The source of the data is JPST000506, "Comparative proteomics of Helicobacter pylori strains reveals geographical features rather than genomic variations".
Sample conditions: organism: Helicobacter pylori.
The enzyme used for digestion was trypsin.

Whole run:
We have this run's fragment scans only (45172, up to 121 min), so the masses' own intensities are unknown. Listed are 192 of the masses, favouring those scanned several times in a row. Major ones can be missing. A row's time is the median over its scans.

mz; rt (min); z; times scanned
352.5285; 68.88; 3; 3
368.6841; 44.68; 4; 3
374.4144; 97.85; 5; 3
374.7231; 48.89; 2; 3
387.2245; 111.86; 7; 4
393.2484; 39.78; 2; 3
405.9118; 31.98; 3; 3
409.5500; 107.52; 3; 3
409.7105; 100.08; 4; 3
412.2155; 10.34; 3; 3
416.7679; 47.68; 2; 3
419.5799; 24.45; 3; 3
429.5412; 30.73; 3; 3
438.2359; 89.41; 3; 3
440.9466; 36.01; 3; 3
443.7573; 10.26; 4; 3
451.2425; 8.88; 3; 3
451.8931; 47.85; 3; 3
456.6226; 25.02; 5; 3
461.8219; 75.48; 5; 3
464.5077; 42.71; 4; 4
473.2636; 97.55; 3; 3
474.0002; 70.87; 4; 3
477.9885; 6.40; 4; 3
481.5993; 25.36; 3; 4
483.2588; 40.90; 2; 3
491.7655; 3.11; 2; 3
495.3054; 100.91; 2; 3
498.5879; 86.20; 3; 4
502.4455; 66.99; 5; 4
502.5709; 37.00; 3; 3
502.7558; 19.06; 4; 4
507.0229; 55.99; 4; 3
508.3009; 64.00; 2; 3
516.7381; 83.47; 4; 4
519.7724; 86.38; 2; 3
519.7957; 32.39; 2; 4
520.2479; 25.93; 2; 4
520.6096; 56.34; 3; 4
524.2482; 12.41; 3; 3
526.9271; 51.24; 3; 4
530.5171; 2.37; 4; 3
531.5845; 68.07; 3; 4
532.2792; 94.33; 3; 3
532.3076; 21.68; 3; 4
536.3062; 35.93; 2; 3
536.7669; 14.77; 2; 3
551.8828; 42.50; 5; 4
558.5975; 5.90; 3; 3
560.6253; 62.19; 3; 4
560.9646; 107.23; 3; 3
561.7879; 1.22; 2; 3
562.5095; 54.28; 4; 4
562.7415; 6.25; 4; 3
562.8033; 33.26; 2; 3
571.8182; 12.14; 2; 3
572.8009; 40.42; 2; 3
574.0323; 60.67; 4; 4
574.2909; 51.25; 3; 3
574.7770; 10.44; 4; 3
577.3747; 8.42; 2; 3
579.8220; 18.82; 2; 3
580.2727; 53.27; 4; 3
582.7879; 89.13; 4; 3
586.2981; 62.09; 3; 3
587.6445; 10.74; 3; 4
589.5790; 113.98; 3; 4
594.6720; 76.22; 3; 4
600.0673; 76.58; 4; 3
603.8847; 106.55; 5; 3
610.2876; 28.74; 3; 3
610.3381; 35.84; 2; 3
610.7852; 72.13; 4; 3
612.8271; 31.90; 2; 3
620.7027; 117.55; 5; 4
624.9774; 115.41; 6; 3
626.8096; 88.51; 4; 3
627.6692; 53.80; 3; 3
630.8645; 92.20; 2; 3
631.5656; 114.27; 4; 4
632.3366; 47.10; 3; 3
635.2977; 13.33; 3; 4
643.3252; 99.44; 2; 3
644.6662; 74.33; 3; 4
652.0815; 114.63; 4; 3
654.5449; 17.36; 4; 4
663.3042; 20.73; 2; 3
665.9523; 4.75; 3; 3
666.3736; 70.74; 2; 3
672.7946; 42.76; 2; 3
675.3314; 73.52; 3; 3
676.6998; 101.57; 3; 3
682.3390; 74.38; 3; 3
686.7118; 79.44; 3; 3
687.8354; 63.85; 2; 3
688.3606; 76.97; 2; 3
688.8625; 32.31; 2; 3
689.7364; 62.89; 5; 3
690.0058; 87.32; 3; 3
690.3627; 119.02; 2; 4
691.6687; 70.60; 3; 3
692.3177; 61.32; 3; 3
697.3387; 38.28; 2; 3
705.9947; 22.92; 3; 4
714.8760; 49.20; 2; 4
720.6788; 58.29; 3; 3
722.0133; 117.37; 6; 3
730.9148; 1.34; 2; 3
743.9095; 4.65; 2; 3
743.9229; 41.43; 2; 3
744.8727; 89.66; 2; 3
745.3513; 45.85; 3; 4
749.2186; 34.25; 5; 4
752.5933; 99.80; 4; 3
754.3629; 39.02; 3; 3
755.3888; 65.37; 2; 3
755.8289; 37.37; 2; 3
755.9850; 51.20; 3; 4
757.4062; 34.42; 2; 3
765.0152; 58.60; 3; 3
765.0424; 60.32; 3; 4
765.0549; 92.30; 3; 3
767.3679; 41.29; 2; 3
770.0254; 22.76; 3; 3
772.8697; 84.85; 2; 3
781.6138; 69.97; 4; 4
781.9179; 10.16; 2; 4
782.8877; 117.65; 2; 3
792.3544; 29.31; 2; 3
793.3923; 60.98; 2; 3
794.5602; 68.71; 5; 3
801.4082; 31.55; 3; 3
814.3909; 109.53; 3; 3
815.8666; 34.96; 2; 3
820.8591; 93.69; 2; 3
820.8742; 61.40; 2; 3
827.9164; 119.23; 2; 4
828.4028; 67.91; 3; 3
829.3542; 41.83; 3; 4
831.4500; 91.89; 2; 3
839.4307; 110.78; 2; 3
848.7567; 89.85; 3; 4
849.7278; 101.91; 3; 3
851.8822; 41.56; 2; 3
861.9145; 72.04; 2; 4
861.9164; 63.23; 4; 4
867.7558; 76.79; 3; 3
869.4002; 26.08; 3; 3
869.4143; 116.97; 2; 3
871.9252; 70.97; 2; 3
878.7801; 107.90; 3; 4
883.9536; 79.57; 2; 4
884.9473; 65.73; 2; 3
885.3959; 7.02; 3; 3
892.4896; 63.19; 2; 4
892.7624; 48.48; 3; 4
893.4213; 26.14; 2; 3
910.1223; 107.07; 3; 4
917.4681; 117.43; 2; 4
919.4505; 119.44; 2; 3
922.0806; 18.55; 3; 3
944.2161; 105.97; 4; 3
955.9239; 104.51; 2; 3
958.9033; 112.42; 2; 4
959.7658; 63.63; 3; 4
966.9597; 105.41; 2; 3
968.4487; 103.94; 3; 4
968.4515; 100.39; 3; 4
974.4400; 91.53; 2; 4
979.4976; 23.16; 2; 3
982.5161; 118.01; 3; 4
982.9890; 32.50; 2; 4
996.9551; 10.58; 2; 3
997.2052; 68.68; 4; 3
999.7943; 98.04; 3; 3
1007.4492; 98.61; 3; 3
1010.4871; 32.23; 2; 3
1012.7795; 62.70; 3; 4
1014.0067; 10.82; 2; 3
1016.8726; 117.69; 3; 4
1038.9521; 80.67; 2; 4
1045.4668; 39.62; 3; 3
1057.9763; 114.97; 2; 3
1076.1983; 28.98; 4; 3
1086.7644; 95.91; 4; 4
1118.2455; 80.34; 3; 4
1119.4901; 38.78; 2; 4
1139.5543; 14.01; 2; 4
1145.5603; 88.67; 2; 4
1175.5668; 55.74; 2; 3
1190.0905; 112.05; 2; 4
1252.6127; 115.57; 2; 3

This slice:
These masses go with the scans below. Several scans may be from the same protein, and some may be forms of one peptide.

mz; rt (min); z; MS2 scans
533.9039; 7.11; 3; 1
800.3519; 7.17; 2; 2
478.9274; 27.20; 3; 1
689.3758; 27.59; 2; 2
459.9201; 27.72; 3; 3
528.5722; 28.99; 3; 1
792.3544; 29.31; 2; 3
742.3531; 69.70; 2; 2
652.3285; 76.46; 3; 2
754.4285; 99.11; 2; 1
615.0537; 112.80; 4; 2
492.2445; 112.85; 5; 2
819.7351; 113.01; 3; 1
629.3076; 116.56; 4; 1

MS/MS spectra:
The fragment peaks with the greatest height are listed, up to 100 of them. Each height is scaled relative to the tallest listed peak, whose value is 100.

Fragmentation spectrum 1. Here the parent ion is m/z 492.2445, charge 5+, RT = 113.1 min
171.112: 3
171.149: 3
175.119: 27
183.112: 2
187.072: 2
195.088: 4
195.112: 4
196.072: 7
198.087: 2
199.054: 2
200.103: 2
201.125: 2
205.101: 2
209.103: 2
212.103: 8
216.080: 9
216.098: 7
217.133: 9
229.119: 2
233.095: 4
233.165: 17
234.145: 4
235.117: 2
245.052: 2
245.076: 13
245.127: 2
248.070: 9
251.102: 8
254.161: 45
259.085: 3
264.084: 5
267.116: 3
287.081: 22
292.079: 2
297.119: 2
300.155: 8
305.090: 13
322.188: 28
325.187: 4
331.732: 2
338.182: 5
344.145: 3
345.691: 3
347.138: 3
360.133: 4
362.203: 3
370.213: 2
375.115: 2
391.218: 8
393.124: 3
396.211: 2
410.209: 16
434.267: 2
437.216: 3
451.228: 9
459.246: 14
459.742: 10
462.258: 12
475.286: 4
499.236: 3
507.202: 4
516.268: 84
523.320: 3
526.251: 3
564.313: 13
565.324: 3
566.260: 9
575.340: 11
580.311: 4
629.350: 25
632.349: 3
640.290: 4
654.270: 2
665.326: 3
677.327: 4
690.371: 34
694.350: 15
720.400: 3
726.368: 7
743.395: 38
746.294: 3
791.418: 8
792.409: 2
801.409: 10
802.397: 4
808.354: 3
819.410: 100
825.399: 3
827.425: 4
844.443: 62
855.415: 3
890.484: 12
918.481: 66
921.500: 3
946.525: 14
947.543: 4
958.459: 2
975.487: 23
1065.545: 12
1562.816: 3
Match: RPHAIDEVFIGSC[+57.0215]MTNIGHFR
Conf.: almost certain
Source protein: Aconitate hydratase B (acnB, P56418)
Assignments:
  171.112 IG internal
  175.119 y1
  195.088 GH internal
  198.087 TN-H2O internal
  201.125 ID-CO internal
  205.101 MT-CO internal
  209.103 HA internal
  216.098 TN internal
  229.119 ID internal
  233.095 MT internal
  235.117 PH internal
  245.076 DE internal
  248.070 SC[+57.0215] internal
  254.161 b2
  264.084 C[+57.0215]M-CO internal
  287.081 GSC[+57.0215]-H2O internal
  292.079 C[+57.0215]M internal
  300.155 AID internal
  305.090 GSC[+57.0215] internal
  322.188 y2
  344.145 DEV internal
  345.691 b6++
  347.138 MTN internal
  375.115 C[+57.0215]MT-H2O internal
  391.218 b3
  393.124 C[+57.0215]MT internal
  410.209 b7++
  437.216 HAID internal
  451.228 b8-NH3++
  459.246 y3
  459.742 b8++
  462.258 b4
  499.236 y4-NH3
  516.268 y4
  575.340 b5
  629.350 y5
  640.290 y11++
  690.371 b6
  726.368 y6-NH3
  743.395 y6
  791.418 a7
  801.409 b7-H2O
  819.410 b7
  827.425 y7-NH3
  844.443 y7
  890.484 a8
  918.481 b8
  958.459 y8-NH3
  975.487 y8
  1065.545 b9

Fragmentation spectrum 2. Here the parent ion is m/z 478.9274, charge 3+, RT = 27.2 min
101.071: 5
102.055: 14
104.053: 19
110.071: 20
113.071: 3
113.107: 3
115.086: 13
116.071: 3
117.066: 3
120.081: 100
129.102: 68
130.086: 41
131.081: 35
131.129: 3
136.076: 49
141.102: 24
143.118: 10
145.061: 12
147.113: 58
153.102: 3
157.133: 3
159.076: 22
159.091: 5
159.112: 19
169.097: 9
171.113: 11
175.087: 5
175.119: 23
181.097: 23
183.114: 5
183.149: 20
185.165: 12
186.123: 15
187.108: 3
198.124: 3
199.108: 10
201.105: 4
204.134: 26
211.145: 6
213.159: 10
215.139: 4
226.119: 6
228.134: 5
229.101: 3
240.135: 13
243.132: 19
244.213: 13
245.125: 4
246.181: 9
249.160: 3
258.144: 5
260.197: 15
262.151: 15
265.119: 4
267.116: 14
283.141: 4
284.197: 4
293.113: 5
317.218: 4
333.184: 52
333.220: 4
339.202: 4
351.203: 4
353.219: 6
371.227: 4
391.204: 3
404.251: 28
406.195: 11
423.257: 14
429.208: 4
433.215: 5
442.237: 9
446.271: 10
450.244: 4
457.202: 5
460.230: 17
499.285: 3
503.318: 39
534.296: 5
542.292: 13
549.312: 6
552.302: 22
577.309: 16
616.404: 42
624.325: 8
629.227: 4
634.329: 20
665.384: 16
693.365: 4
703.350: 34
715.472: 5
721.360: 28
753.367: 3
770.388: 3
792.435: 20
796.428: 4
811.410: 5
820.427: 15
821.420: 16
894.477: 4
Match: LNKE[+57.0215]PMIEYLK
Conf.: about even
Also possible: [+57.0215]-LNKEPMIEYLK - less likely; LNK[+57.0215]EPMIEYLK - less likely
The doubt is over which residue is modified.
Source protein: Aconitate hydratase B (acnB, P56418), if the peptide is right
Assignments, assuming the first:
  102.055 Imm-E
  104.053 Imm-M
  129.102 y1-H2O
  130.086 y1-NH3
  136.076 Imm-Y
  147.113 y1
  228.134 b2
  260.197 y2
  339.202 b3-NH3
  406.195 IEY internal
  423.257 y3
  429.208 NKE[+57.0215] internal
  442.237 b7++
  534.296 y4-H2O
  542.292 b4
  552.302 y4
  665.384 y5
  753.367 b6-NH3
  770.388 b6
  796.428 y6

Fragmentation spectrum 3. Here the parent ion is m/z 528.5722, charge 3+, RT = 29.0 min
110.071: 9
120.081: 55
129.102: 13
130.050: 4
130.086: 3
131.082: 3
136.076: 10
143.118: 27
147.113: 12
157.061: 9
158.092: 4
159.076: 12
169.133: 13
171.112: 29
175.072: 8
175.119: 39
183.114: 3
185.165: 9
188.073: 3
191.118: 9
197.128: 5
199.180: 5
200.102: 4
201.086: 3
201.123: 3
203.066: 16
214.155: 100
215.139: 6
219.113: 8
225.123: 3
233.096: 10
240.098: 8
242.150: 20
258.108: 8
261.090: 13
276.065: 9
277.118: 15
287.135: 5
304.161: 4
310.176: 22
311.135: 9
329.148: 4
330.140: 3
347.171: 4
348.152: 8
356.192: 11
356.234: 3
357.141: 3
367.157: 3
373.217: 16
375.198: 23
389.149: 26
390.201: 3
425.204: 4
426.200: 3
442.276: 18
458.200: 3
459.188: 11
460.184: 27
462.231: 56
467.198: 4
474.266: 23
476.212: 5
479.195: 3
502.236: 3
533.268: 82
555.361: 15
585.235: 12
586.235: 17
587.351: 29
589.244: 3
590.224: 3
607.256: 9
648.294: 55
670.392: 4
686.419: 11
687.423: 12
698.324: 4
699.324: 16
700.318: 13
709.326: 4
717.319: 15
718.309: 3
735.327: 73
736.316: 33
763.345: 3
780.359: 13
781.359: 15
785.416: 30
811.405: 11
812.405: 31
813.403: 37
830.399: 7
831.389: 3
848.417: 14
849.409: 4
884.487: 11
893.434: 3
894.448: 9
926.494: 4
Match: MEQAFELSDASAER
Conf.: almost certain
Source protein: Aconitate hydratase B (acnB, P56418)
Assignments:
  120.081 Imm-F
  158.092 y1-NH3
  175.119 y1
  233.096 a2
  261.090 b2
  287.135 y2-NH3
  304.161 y2
  311.135 EQA-H2O internal
  329.148 EQA internal
  347.171 QAF internal
  375.198 y3
  389.149 b3
  390.201 FEL internal
  460.184 b4
  462.231 y4
  476.212 EQAF internal
  533.268 y5
  589.244 b5-H2O
  590.224 b5-NH3
  607.256 b5
  648.294 y6
  717.319 y7-H2O
  735.327 y7
  830.399 y8-H2O
  831.389 y8-NH3
  848.417 y8

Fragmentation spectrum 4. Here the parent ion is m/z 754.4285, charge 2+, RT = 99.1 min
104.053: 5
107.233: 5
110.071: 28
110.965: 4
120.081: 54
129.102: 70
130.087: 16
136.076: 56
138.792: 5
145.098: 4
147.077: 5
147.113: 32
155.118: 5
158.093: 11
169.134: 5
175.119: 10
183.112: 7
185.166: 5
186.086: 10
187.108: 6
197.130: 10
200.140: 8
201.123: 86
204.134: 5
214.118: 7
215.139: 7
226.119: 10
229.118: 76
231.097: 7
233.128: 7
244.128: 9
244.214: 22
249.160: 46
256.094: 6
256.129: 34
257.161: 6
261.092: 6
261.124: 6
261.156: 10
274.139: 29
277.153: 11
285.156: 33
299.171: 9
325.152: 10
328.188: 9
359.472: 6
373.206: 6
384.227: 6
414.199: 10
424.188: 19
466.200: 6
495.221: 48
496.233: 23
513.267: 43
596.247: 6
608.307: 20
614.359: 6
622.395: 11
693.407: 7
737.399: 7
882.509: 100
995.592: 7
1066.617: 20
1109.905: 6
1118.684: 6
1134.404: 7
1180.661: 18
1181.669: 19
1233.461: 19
Match: DLVNAIPYYAIKK
Conf.: almost certain
Source protein: Aconitate hydratase B (acnB, P56418)
Assignments:
  129.102 y1-H2O
  130.087 y1-NH3
  136.076 Imm-Y
  147.113 y1
  158.093 NA-CO internal
  186.086 NA internal
  201.123 a2
  214.118 VN internal
  229.118 b2
  233.128 PY-CO internal
  261.124 PY internal
  285.156 VNA internal
  299.171 NAI internal
  328.188 b3
  424.188 PYY internal
  495.221 PYYA internal
  513.267 b5
  608.307 PYYAI internal
  622.395 y5
  882.509 y7
  995.592 y8

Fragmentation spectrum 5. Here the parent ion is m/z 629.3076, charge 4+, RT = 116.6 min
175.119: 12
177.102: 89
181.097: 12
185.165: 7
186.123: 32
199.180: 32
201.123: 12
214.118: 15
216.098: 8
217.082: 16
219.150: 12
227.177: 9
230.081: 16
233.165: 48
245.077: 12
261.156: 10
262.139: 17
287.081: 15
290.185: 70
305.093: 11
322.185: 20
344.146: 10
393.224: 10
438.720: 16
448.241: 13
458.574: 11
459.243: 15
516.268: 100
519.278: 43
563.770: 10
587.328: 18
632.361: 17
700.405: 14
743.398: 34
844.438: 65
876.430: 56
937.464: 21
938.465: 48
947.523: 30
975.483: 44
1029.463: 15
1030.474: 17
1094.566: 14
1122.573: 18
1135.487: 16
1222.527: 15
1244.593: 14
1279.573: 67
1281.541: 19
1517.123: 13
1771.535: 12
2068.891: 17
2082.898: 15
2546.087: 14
Match: [+57.0215]-RPHAIDEVFIGSC[+57.0215]MTNIGHFR
Conf.: about even
Also possible: RPH[+57.0215]AIDEVFIGSC[+57.0215]MTNIGHFR - less likely
The doubt is over which residue is modified.
Source protein: Aconitate hydratase B (acnB, P56418), if the peptide is right
Assignments, assuming the first:
  175.119 y1
  216.098 TN internal
  217.082 DE-CO internal
  245.077 DE internal
  287.081 GSC[+57.0215]-H2O internal
  305.093 GSC[+57.0215] internal
  322.185 y2
  344.146 DEV internal
  438.720 b7++
  448.241 b3
  459.243 y3
  516.268 y4
  519.278 b4
  632.361 b5
  743.398 y6
  844.438 y7
  876.430 b7
  975.483 b8
  1094.566 a9
  1122.573 b9
  1222.527 y10
  1279.573 y11

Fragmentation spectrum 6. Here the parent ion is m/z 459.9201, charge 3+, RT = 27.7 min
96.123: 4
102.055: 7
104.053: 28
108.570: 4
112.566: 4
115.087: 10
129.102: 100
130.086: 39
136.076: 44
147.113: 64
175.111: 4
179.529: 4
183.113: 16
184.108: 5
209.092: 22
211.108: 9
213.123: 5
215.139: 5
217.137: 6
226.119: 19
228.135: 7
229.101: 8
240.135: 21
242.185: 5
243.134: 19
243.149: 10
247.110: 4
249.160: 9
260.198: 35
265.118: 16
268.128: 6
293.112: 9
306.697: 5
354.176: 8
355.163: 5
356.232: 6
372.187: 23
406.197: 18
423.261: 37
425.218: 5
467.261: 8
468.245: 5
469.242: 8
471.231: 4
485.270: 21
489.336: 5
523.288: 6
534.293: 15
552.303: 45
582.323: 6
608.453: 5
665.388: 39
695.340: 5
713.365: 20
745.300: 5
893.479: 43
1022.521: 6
Match: LNKEPMIEYLK
Conf.: almost certain
Source protein: Aconitate hydratase B (acnB, P56418)
Assignments:
  102.055 Imm-E
  104.053 Imm-M
  129.102 y1-H2O
  130.086 y1-NH3
  136.076 Imm-Y
  147.113 y1
  211.108 b2-NH3
  215.139 IE-CO internal
  228.135 b2
  229.101 PM internal
  242.185 y2-H2O
  243.134 IE internal
  260.198 y2
  265.118 EY-CO internal
  293.112 EY internal
  354.176 NKE-H2O internal
  356.232 b3
  372.187 NKE internal
  406.197 IEY internal
  423.261 y3
  467.261 b4-H2O
  468.245 b4-NH3
  469.242 b8-H2O++
  471.231 EPMI internal
  485.270 b4
  534.293 y4-H2O
  552.303 y4
  582.323 b5
  665.388 y5
  713.365 b6
  893.479 y7
  1022.521 y8

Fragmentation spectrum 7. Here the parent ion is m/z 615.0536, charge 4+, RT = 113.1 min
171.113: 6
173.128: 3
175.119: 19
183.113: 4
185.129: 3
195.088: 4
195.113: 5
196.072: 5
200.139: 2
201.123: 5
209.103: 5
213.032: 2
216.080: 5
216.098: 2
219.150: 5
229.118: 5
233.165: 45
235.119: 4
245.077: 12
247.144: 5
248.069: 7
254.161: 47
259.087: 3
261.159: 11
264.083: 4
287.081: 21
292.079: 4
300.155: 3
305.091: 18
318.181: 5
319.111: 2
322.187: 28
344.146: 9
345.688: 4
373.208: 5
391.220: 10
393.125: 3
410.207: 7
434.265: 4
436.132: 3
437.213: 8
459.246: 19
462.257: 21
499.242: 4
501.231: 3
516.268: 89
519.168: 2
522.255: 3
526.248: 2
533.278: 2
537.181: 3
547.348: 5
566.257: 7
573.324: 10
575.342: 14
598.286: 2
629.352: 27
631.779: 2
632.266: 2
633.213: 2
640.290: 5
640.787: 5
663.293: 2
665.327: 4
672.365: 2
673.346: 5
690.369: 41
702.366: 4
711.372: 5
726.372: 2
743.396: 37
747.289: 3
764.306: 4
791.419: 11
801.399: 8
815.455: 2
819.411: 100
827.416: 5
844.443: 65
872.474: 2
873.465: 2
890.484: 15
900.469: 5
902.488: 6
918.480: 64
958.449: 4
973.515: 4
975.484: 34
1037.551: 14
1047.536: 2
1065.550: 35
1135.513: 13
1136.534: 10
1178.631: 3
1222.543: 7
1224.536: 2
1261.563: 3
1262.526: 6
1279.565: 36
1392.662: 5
The same neutral mass as scan 1, in a different charge state and at about the same time. Shared peaks include scan 1's y2, y3, y4, y5, y6, y7, y8 and y11++.
Match: RPHAIDEVFIGSC[+57.0215]MTNIGHFR
Conf.: almost certain
Source protein: Aconitate hydratase B (acnB, P56418)
Assignments:
  171.113 IG internal
  175.119 y1
  185.129 AI internal
  195.088 GH internal
  201.123 ID-CO internal
  209.103 HA internal
  216.098 TN internal
  219.150 VF-CO internal
  229.118 ID internal
  233.165 FI-CO internal
  235.119 PH internal
  245.077 DE internal
  247.144 VF internal
  248.069 SC[+57.0215] internal
  254.161 b2
  261.159 FI internal
  264.083 C[+57.0215]M-CO internal
  287.081 GSC[+57.0215]-H2O internal
  292.079 C[+57.0215]M internal
  300.155 AID internal
  305.091 GSC[+57.0215] internal
  318.181 FIG internal
  322.187 y2
  344.146 DEV internal
  345.688 b6++
  373.208 b3-H2O
  391.220 b3
  393.125 C[+57.0215]MT internal
  410.207 b7++
  434.265 a4
  436.132 GSC[+57.0215]M internal
  437.213 HAID internal
  459.246 y3
  462.257 b4
  499.242 y4-NH3
  516.268 y4
  533.278 b9++
  547.348 a5
  575.342 b5
  629.352 y5
  631.779 y11-NH3++
  640.290 y11++
  640.787 y11++ isotope
  673.346 b6-NH3
  690.369 b6
  726.372 y6-NH3
  743.396 y6
  791.419 a7
  801.399 b7-H2O
  819.411 b7
  827.416 y7-NH3
  844.443 y7
  890.484 a8
  900.469 b8-H2O
  918.480 b8
  958.449 y8-NH3
  975.484 y8
  1037.551 a9
  1047.536 b9-H2O
  1065.550 b9
  1135.513 y9
  1178.631 b10
  1222.543 y10
  1261.563 y11-H2O
  1279.565 y11
  1392.662 y12

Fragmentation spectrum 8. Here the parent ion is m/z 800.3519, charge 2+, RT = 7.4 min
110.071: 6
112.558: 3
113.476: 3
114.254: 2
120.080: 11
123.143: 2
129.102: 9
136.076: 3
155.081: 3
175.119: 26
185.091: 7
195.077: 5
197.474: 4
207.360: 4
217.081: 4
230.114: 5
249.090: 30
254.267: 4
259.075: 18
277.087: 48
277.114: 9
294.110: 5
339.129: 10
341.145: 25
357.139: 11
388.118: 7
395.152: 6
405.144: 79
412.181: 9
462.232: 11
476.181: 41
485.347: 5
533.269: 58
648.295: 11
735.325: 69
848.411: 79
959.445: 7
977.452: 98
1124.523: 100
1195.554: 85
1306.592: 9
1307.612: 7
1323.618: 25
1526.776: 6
Relative to scan 3, this peptide measures about 15.99 Da heavier. Recurring here: scan 3's y1, y4, y5, y6, y7 and y8. Moved by the same mass: that scan's b2 to 277.087, b3 to 405.144, b4 to 476.181.
Match: M[+15.9949]EQAFELSDASAER
Conf.: almost certain
Source protein: Aconitate hydratase B (acnB, P56418)
Assignments:
  120.080 Imm-F
  175.119 y1
  230.114 ASA internal
  249.090 a2
  259.075 b2-H2O
  277.087 b2
  341.145 b3-CH4SO
  388.118 b3-NH3
  405.144 b3
  412.181 b4-CH4SO
  462.232 y4
  476.181 b4
  533.269 y5
  648.295 y6
  735.325 y7
  848.411 y8
  959.445 y9-H2O
  977.452 y9
  1124.523 y10
  1195.554 y11
  1306.592 y12-NH3
  1323.618 y12

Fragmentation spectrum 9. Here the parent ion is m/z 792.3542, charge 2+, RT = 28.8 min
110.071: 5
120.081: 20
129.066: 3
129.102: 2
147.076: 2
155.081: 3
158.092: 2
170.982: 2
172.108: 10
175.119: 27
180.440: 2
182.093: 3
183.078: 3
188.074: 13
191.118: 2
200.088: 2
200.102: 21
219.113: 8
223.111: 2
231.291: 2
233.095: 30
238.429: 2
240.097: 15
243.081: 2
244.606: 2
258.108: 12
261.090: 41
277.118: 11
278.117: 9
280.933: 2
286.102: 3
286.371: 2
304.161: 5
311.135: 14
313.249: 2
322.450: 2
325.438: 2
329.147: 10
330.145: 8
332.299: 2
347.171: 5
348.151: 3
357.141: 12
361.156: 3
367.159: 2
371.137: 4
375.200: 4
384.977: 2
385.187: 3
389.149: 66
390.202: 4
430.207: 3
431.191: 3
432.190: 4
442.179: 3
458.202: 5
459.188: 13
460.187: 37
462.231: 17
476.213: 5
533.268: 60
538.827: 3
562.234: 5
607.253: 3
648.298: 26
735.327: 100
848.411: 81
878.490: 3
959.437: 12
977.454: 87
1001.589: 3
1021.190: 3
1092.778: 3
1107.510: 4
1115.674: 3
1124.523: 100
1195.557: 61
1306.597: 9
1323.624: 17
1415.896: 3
The same neutral mass as scan 3, at another charge and at about the same time. Recurring here: that scan's y1, y2, y3, y4, y5, y6, y7 and y8.
Match: MEQAFELSDASAER
Conf.: almost certain
Source protein: Aconitate hydratase B (acnB, P56418)
Assignments:
  120.081 Imm-F
  158.092 y1-NH3
  172.108 QA-CO internal
  175.119 y1
  191.118 AF-CO internal
  200.102 QA internal
  219.113 AF internal
  233.095 a2
  240.097 EQ-H2O internal
  243.081 b2-H2O
  258.108 EQ internal
  261.090 b2
  277.118 FE internal
  304.161 y2
  311.135 EQA-H2O internal
  329.147 EQA internal
  347.171 QAF internal
  361.156 a3
  371.137 b3-H2O
  375.200 y3
  389.149 b3
  390.202 FEL internal
  432.190 a4
  442.179 b4-H2O
  460.187 b4
  462.231 y4
  476.213 EQAF internal
  533.268 y5
  607.253 b5
  648.298 y6
  735.327 y7
  848.411 y8
  959.437 y9-H2O
  977.454 y9
  1124.523 y10
  1195.557 y11
  1306.597 y12-NH3
  1323.624 y12

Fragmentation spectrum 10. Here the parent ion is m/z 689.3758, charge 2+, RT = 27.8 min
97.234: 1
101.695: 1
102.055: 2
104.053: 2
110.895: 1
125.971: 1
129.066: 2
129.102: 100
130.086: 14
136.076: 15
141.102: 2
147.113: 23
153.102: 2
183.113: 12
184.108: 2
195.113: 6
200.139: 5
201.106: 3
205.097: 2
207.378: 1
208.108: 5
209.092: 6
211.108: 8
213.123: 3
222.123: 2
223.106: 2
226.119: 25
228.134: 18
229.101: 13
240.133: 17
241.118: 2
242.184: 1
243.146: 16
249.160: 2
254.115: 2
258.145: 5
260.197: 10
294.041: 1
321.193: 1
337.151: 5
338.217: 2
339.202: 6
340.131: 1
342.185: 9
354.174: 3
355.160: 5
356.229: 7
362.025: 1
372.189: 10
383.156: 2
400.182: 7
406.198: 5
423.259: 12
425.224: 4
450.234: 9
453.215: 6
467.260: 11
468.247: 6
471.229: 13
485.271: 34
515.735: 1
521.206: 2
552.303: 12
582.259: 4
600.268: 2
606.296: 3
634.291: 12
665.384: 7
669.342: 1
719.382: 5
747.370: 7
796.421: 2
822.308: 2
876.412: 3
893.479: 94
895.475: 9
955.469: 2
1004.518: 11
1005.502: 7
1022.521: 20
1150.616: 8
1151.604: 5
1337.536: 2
Same neutral mass as scan 6, at another charge and at about the same time. Recurring here: that scan's b4, y1, y2, y3, y4, y5, y7 and y8.
Match: LNKEPMIEYLK
Conf.: almost certain
Source protein: Aconitate hydratase B (acnB, P56418)
Assignments:
  102.055 Imm-E
  104.053 Imm-M
  129.102 y1-H2O
  130.086 y1-NH3
  136.076 Imm-Y
  147.113 y1
  200.139 a2
  201.106 PM-CO internal
  211.108 b2-NH3
  228.134 b2
  229.101 PM internal
  240.133 KE-H2O internal
  242.184 y2-H2O
  243.146 NK internal
  258.145 KE internal
  260.197 y2
  338.217 b3-H2O
  339.202 b3-NH3
  342.185 PMI internal
  354.174 NKE-H2O internal
  356.229 b3
  372.189 NKE internal
  406.198 IEY internal
  423.259 y3
  467.260 b4-H2O
  468.247 b4-NH3
  471.229 EPMI internal
  485.271 b4
  552.303 y4
  634.291 PMIEY internal
  665.384 y5
  747.370 PMIEYL internal
  796.421 y6
  893.479 y7
  1004.518 y8-H2O
  1005.502 y8-NH3
  1022.521 y8
  1150.616 y9

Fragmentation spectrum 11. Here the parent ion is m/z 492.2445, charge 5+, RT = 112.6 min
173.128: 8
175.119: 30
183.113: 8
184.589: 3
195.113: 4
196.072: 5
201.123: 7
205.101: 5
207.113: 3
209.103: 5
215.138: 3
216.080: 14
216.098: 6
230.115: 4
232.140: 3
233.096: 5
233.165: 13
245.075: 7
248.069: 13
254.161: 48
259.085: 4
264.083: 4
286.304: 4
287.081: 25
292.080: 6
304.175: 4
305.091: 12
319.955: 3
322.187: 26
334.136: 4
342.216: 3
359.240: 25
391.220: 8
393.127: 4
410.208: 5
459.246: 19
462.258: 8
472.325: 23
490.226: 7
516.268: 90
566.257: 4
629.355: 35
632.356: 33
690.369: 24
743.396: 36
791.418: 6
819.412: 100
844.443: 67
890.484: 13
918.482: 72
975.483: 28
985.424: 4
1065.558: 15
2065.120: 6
The same precursor as scan 1. Recurring here: scan 1's y1, y2, y3, y4, y5, y6, y7 and y8.
Match: RPHAIDEVFIGSC[+57.0215]MTNIGHFR
Conf.: almost certain
Source protein: Aconitate hydratase B (acnB, P56418)
Assignments:
  175.119 y1
  205.101 MT-CO internal
  209.103 HA internal
  216.098 TN internal
  233.096 MT internal
  245.075 DE internal
  248.069 SC[+57.0215] internal
  254.161 b2
  264.083 C[+57.0215]M-CO internal
  287.081 GSC[+57.0215]-H2O internal
  292.080 C[+57.0215]M internal
  304.175 y2-H2O
  305.091 GSC[+57.0215] internal
  322.187 y2
  391.220 b3
  393.127 C[+57.0215]MT internal
  410.208 b7++
  459.246 y3
  462.258 b4
  516.268 y4
  629.355 y5
  690.369 b6
  743.396 y6
  791.418 a7
  819.412 b7
  844.443 y7
  890.484 a8
  918.482 b8
  975.483 y8
  1065.558 b9

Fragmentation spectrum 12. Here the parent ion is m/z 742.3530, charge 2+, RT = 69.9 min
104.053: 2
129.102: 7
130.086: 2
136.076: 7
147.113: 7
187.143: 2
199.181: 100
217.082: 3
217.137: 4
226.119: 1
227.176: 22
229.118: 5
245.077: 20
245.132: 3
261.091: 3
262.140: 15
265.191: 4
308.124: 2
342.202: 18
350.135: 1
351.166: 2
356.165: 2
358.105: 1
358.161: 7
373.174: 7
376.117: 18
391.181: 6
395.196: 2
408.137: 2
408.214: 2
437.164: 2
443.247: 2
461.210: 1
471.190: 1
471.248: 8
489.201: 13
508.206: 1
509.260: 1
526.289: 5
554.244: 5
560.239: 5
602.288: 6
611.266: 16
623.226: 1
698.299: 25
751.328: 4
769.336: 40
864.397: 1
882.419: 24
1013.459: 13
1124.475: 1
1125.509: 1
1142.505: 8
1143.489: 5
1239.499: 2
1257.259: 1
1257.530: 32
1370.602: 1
Match: LIDEMIASGYEDK
Conf.: almost certain
Source protein: Aconitate hydratase B (acnB, P56418)
Assignments:
  104.053 Imm-M
  129.102 y1-H2O
  130.086 y1-NH3
  136.076 Imm-Y
  147.113 y1
  199.181 a2
  217.082 DE-CO internal
  217.137 MI-CO internal
  227.176 b2
  229.118 ID internal
  245.077 DE internal
  245.132 MI internal
  261.091 EM internal
  262.140 y2
  308.124 SGY internal
  342.202 b3
  350.135 GYE internal
  358.105 DEM-H2O internal
  358.161 IDE internal
  373.174 y3-H2O
  376.117 DEM internal
  391.181 y3
  408.137 YED internal
  437.164 SGYE internal
  443.247 a4
  471.248 b4
  489.201 IDEM internal
  554.244 y4
  602.288 b5
  611.266 y5
  698.299 y6
  751.328 y7-H2O
  769.336 y7
  882.419 y8
  1013.459 y9
  1142.505 y10
  1257.530 y11
  1370.602 y12

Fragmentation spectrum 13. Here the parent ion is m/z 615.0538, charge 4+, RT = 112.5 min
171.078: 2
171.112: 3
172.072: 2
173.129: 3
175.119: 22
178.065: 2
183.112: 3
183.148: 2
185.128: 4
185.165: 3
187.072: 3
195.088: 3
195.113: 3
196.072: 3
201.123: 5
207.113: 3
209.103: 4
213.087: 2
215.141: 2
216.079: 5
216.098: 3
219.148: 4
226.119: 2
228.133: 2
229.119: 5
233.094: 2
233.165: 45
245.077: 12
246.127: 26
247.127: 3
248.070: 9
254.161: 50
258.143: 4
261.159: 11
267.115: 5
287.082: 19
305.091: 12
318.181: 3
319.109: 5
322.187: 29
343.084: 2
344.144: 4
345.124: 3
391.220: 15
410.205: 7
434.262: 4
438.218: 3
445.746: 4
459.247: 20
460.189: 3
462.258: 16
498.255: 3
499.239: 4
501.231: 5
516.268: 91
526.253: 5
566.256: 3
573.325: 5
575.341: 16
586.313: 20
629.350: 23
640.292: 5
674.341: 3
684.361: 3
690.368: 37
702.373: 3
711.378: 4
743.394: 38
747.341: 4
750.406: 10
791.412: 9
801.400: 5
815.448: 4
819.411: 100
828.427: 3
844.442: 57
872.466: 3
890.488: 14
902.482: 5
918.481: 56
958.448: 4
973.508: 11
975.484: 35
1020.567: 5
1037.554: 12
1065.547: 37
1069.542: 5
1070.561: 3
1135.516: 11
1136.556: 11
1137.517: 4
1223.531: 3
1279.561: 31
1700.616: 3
Same neutral mass as scan 1, in a different charge state. Shared peaks include that scan's y2, y3, y4, y5, y6, y7, y8 and y11++.
Match: RPHAIDEVFIGSC[+57.0215]MTNIGHFR
Conf.: almost certain
Source protein: Aconitate hydratase B (acnB, P56418)
Assignments:
  171.112 IG internal
  175.119 y1
  185.128 AI internal
  195.088 GH internal
  201.123 ID-CO internal
  209.103 HA internal
  216.098 TN internal
  228.133 NI internal
  229.119 ID internal
  233.094 MT internal
  233.165 FI-CO internal
  245.077 DE internal
  248.070 SC[+57.0215] internal
  254.161 b2
  258.143 IGS internal
  261.159 FI internal
  287.082 GSC[+57.0215]-H2O internal
  305.091 GSC[+57.0215] internal
  318.181 FIG internal
  322.187 y2
  344.144 DEV internal
  391.220 b3
  410.205 b7++
  434.262 a4
  459.247 y3
  462.258 b4
  498.255 y4-H2O
  499.239 y4-NH3
  516.268 y4
  575.341 b5
  629.350 y5
  640.292 y11++
  690.368 b6
  743.394 y6
  791.412 a7
  801.400 b7-H2O
  819.411 b7
  844.442 y7
  890.488 a8
  918.481 b8
  958.448 y8-NH3
  975.484 y8
  1037.554 a9
  1065.547 b9
  1135.516 y9
  1279.561 y11

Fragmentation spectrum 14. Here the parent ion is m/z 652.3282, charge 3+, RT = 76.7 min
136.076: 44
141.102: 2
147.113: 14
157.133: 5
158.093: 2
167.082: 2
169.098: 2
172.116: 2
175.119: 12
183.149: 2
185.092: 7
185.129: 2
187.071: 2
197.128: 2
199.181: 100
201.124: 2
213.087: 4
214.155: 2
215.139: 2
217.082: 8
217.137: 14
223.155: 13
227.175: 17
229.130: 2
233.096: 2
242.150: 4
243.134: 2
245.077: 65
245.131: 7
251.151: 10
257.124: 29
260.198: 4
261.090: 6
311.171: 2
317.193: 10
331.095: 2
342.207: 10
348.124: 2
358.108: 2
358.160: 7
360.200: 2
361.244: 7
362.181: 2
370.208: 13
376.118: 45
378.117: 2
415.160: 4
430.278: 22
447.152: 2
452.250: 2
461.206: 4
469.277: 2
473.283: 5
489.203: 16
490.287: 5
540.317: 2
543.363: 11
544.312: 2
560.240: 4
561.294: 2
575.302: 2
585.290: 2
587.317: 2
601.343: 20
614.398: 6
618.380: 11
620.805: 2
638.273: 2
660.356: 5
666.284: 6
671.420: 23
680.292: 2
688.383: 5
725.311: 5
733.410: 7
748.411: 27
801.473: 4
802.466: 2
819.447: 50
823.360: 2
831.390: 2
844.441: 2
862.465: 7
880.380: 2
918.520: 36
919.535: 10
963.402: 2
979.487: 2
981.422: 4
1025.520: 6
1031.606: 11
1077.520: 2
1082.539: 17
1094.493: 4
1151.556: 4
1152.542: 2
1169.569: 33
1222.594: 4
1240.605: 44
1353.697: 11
Compared with scan 12, this peptide measures about 471.27 Da heavier. Shared peaks include scan 12's b2, b3 and y1. Moved by the same mass: that scan's y2 to 733.410 (y6 here), y4 to 1025.520 (y8 here), y5 to 1082.539 (y9 here), y6 to 1169.569 (y10 here), y7 to 1240.605 (y11 here).
Match: LIDEMIASGYEDKETLK
Conf.: almost certain
Source protein: Aconitate hydratase B (acnB, P56418)
Assignments:
  136.076 Imm-Y
  147.113 y1
  199.181 a2
  227.175 b2
  260.198 y2
  342.207 b3
  358.108 DEM-H2O internal
  358.160 IDE internal
  361.244 y3
  376.118 DEM internal
  489.203 IDEM internal
  490.287 y4
  585.290 y10++
  618.380 y5
  620.805 y11++
  733.410 y6
  844.441 y7-H2O
  1025.520 y8
  1082.539 y9
  1151.556 y10-H2O
  1152.542 y10-NH3
  1169.569 y10
  1222.594 y11-H2O
  1240.605 y11
  1353.697 y12

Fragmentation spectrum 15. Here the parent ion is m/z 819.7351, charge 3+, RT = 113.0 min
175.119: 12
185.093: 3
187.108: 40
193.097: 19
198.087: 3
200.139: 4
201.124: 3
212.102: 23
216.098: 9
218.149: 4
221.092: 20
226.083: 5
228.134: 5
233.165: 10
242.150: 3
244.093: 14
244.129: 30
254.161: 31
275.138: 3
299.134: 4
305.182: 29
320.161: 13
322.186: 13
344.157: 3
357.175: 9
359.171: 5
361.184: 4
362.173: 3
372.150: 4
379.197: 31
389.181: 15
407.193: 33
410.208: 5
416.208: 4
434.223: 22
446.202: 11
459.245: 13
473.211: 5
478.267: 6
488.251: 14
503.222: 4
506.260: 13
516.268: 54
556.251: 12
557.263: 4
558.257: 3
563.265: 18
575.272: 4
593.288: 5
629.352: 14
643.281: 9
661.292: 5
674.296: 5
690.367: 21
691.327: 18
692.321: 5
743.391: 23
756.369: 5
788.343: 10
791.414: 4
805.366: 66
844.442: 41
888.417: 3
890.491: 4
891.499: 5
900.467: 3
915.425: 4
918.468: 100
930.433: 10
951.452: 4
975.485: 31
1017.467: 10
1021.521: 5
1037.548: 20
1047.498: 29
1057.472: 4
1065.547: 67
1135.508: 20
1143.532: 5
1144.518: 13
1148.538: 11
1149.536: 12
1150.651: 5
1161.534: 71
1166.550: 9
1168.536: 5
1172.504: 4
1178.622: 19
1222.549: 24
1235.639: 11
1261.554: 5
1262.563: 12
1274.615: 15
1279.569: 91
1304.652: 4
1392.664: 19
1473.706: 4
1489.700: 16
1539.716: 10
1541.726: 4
The same neutral mass as scan 7, in a different charge state and at about the same time. The peaks in common include that scan's y5, y6, y7, y8, y9, y10, y11 and y12.
Match: RPHAIDEVFIGSC[+57.0215]MTNIGHFR
Conf.: almost certain
Source protein: Aconitate hydratase B (acnB, P56418)
Assignments:
  175.119 y1
  187.108 b3-H2O++
  198.087 TN-H2O internal
  200.139 NI-CO internal
  216.098 TN internal
  228.134 NI internal
  254.161 b2
  322.186 y2
  410.208 b7++
  459.245 y3
  488.251 y8++
  516.268 y4
  629.352 y5
  690.367 b6
  743.391 y6
  844.442 y7
  900.467 b8-H2O
  918.468 b8
  975.485 y8
  1037.548 a9
  1065.547 b9
  1135.508 y9
  1178.622 b10
  1222.549 y10
  1235.639 b11
  1261.554 y11-H2O
  1279.569 y11
  1392.664 y12
  1539.716 y13

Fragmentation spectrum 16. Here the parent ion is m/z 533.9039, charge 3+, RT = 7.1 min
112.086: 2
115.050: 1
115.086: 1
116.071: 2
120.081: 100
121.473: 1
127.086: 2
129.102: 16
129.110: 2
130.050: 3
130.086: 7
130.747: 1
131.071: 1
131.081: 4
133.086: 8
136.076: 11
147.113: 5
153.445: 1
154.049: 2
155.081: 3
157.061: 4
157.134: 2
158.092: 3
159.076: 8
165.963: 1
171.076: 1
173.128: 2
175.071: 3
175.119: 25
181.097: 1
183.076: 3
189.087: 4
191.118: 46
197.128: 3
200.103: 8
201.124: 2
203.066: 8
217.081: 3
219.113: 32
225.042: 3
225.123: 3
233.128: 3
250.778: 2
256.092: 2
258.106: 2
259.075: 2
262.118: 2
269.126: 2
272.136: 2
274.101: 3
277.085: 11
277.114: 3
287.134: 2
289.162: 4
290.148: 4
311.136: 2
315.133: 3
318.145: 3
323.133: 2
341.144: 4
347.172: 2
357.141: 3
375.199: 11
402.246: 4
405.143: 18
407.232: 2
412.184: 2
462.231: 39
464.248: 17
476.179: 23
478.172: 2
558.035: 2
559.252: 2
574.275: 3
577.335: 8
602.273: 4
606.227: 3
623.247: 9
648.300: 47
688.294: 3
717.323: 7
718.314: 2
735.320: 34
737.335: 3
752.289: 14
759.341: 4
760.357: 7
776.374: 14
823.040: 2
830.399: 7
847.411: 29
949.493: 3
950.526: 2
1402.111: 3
Same neutral mass as scan 8, at another charge and at about the same time. Shared peaks include that scan's b2, b3, b4, y1, y4, y6 and y7.
Match: M[+15.9949]EQAFELSDASAER
Conf.: almost certain
Source protein: Aconitate hydratase B (acnB, P56418)
Assignments:
  112.086 Imm-R-NH3
  120.081 Imm-F
  131.081 AS-CO internal
  158.092 y1-NH3
  159.076 AS internal
  173.128 LS-CO internal
  175.071 SD-CO internal
  175.119 y1
  191.118 AF-CO internal
  200.103 QA internal
  201.124 LS internal
  203.066 SD internal
  219.113 AF internal
  256.092 SDA-H2O internal
  258.106 EQ internal
  259.075 b2-H2O
  274.101 SDA internal
  277.085 b2
  287.134 y2-NH3
  341.144 b3-CH4SO
  347.172 QAF internal
  375.199 y3
  405.143 b3
  412.184 b4-CH4SO
  462.231 y4
  476.179 b4
  559.252 b5-CH4SO
  606.227 b5-NH3
  623.247 b5
  648.300 y6
  688.294 b6-CH4SO
  717.323 y7-H2O
  735.320 y7
  752.289 b6
  830.399 y8-H2O
Probable second peptide in the scan: GC[+57.0215]RVEFNSAIGPYK (3+), giving y1 147.113, y3 407.232, y4 464.248, y5 577.335, b5 602.273

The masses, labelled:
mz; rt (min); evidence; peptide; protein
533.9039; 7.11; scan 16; M[+15.9949]EQAFELSDASAER; acnB
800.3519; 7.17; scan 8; M[+15.9949]EQAFELSDASAER; acnB
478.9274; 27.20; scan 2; LNKE[+57.0215]PMIEYLK (only a guess); acnB, if the peptide is right
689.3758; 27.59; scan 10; LNKEPMIEYLK; acnB
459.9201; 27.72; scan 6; LNKEPMIEYLK; acnB
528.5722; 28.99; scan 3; MEQAFELSDASAER; acnB
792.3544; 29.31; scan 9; MEQAFELSDASAER; acnB
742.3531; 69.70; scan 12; LIDEMIASGYEDK; acnB
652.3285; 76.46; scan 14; LIDEMIASGYEDKETLK; acnB
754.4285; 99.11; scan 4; DLVNAIPYYAIKK; acnB
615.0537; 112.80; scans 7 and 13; RPHAIDEVFIGSC[+57.0215]MTNIGHFR; acnB
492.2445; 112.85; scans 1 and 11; RPHAIDEVFIGSC[+57.0215]MTNIGHFR; acnB
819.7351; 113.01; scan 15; RPHAIDEVFIGSC[+57.0215]MTNIGHFR; acnB
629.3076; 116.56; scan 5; [+57.0215]-RPHAIDEVFIGSC[+57.0215]MTNIGHFR (only a guess); acnB, if the peptide is right

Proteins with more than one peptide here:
- Scans 1, 3, 4, 6, 7, 8, 9, 10, 11, 12, 13, 14, 15 and 16: 6 peptides of Aconitate hydratase B (acnB, P56418). These scans cover residues 539-551, 580-593, 602-612, 617-633 and 696-716 of its 852 residues. Scans 2 and 5 may belong here too.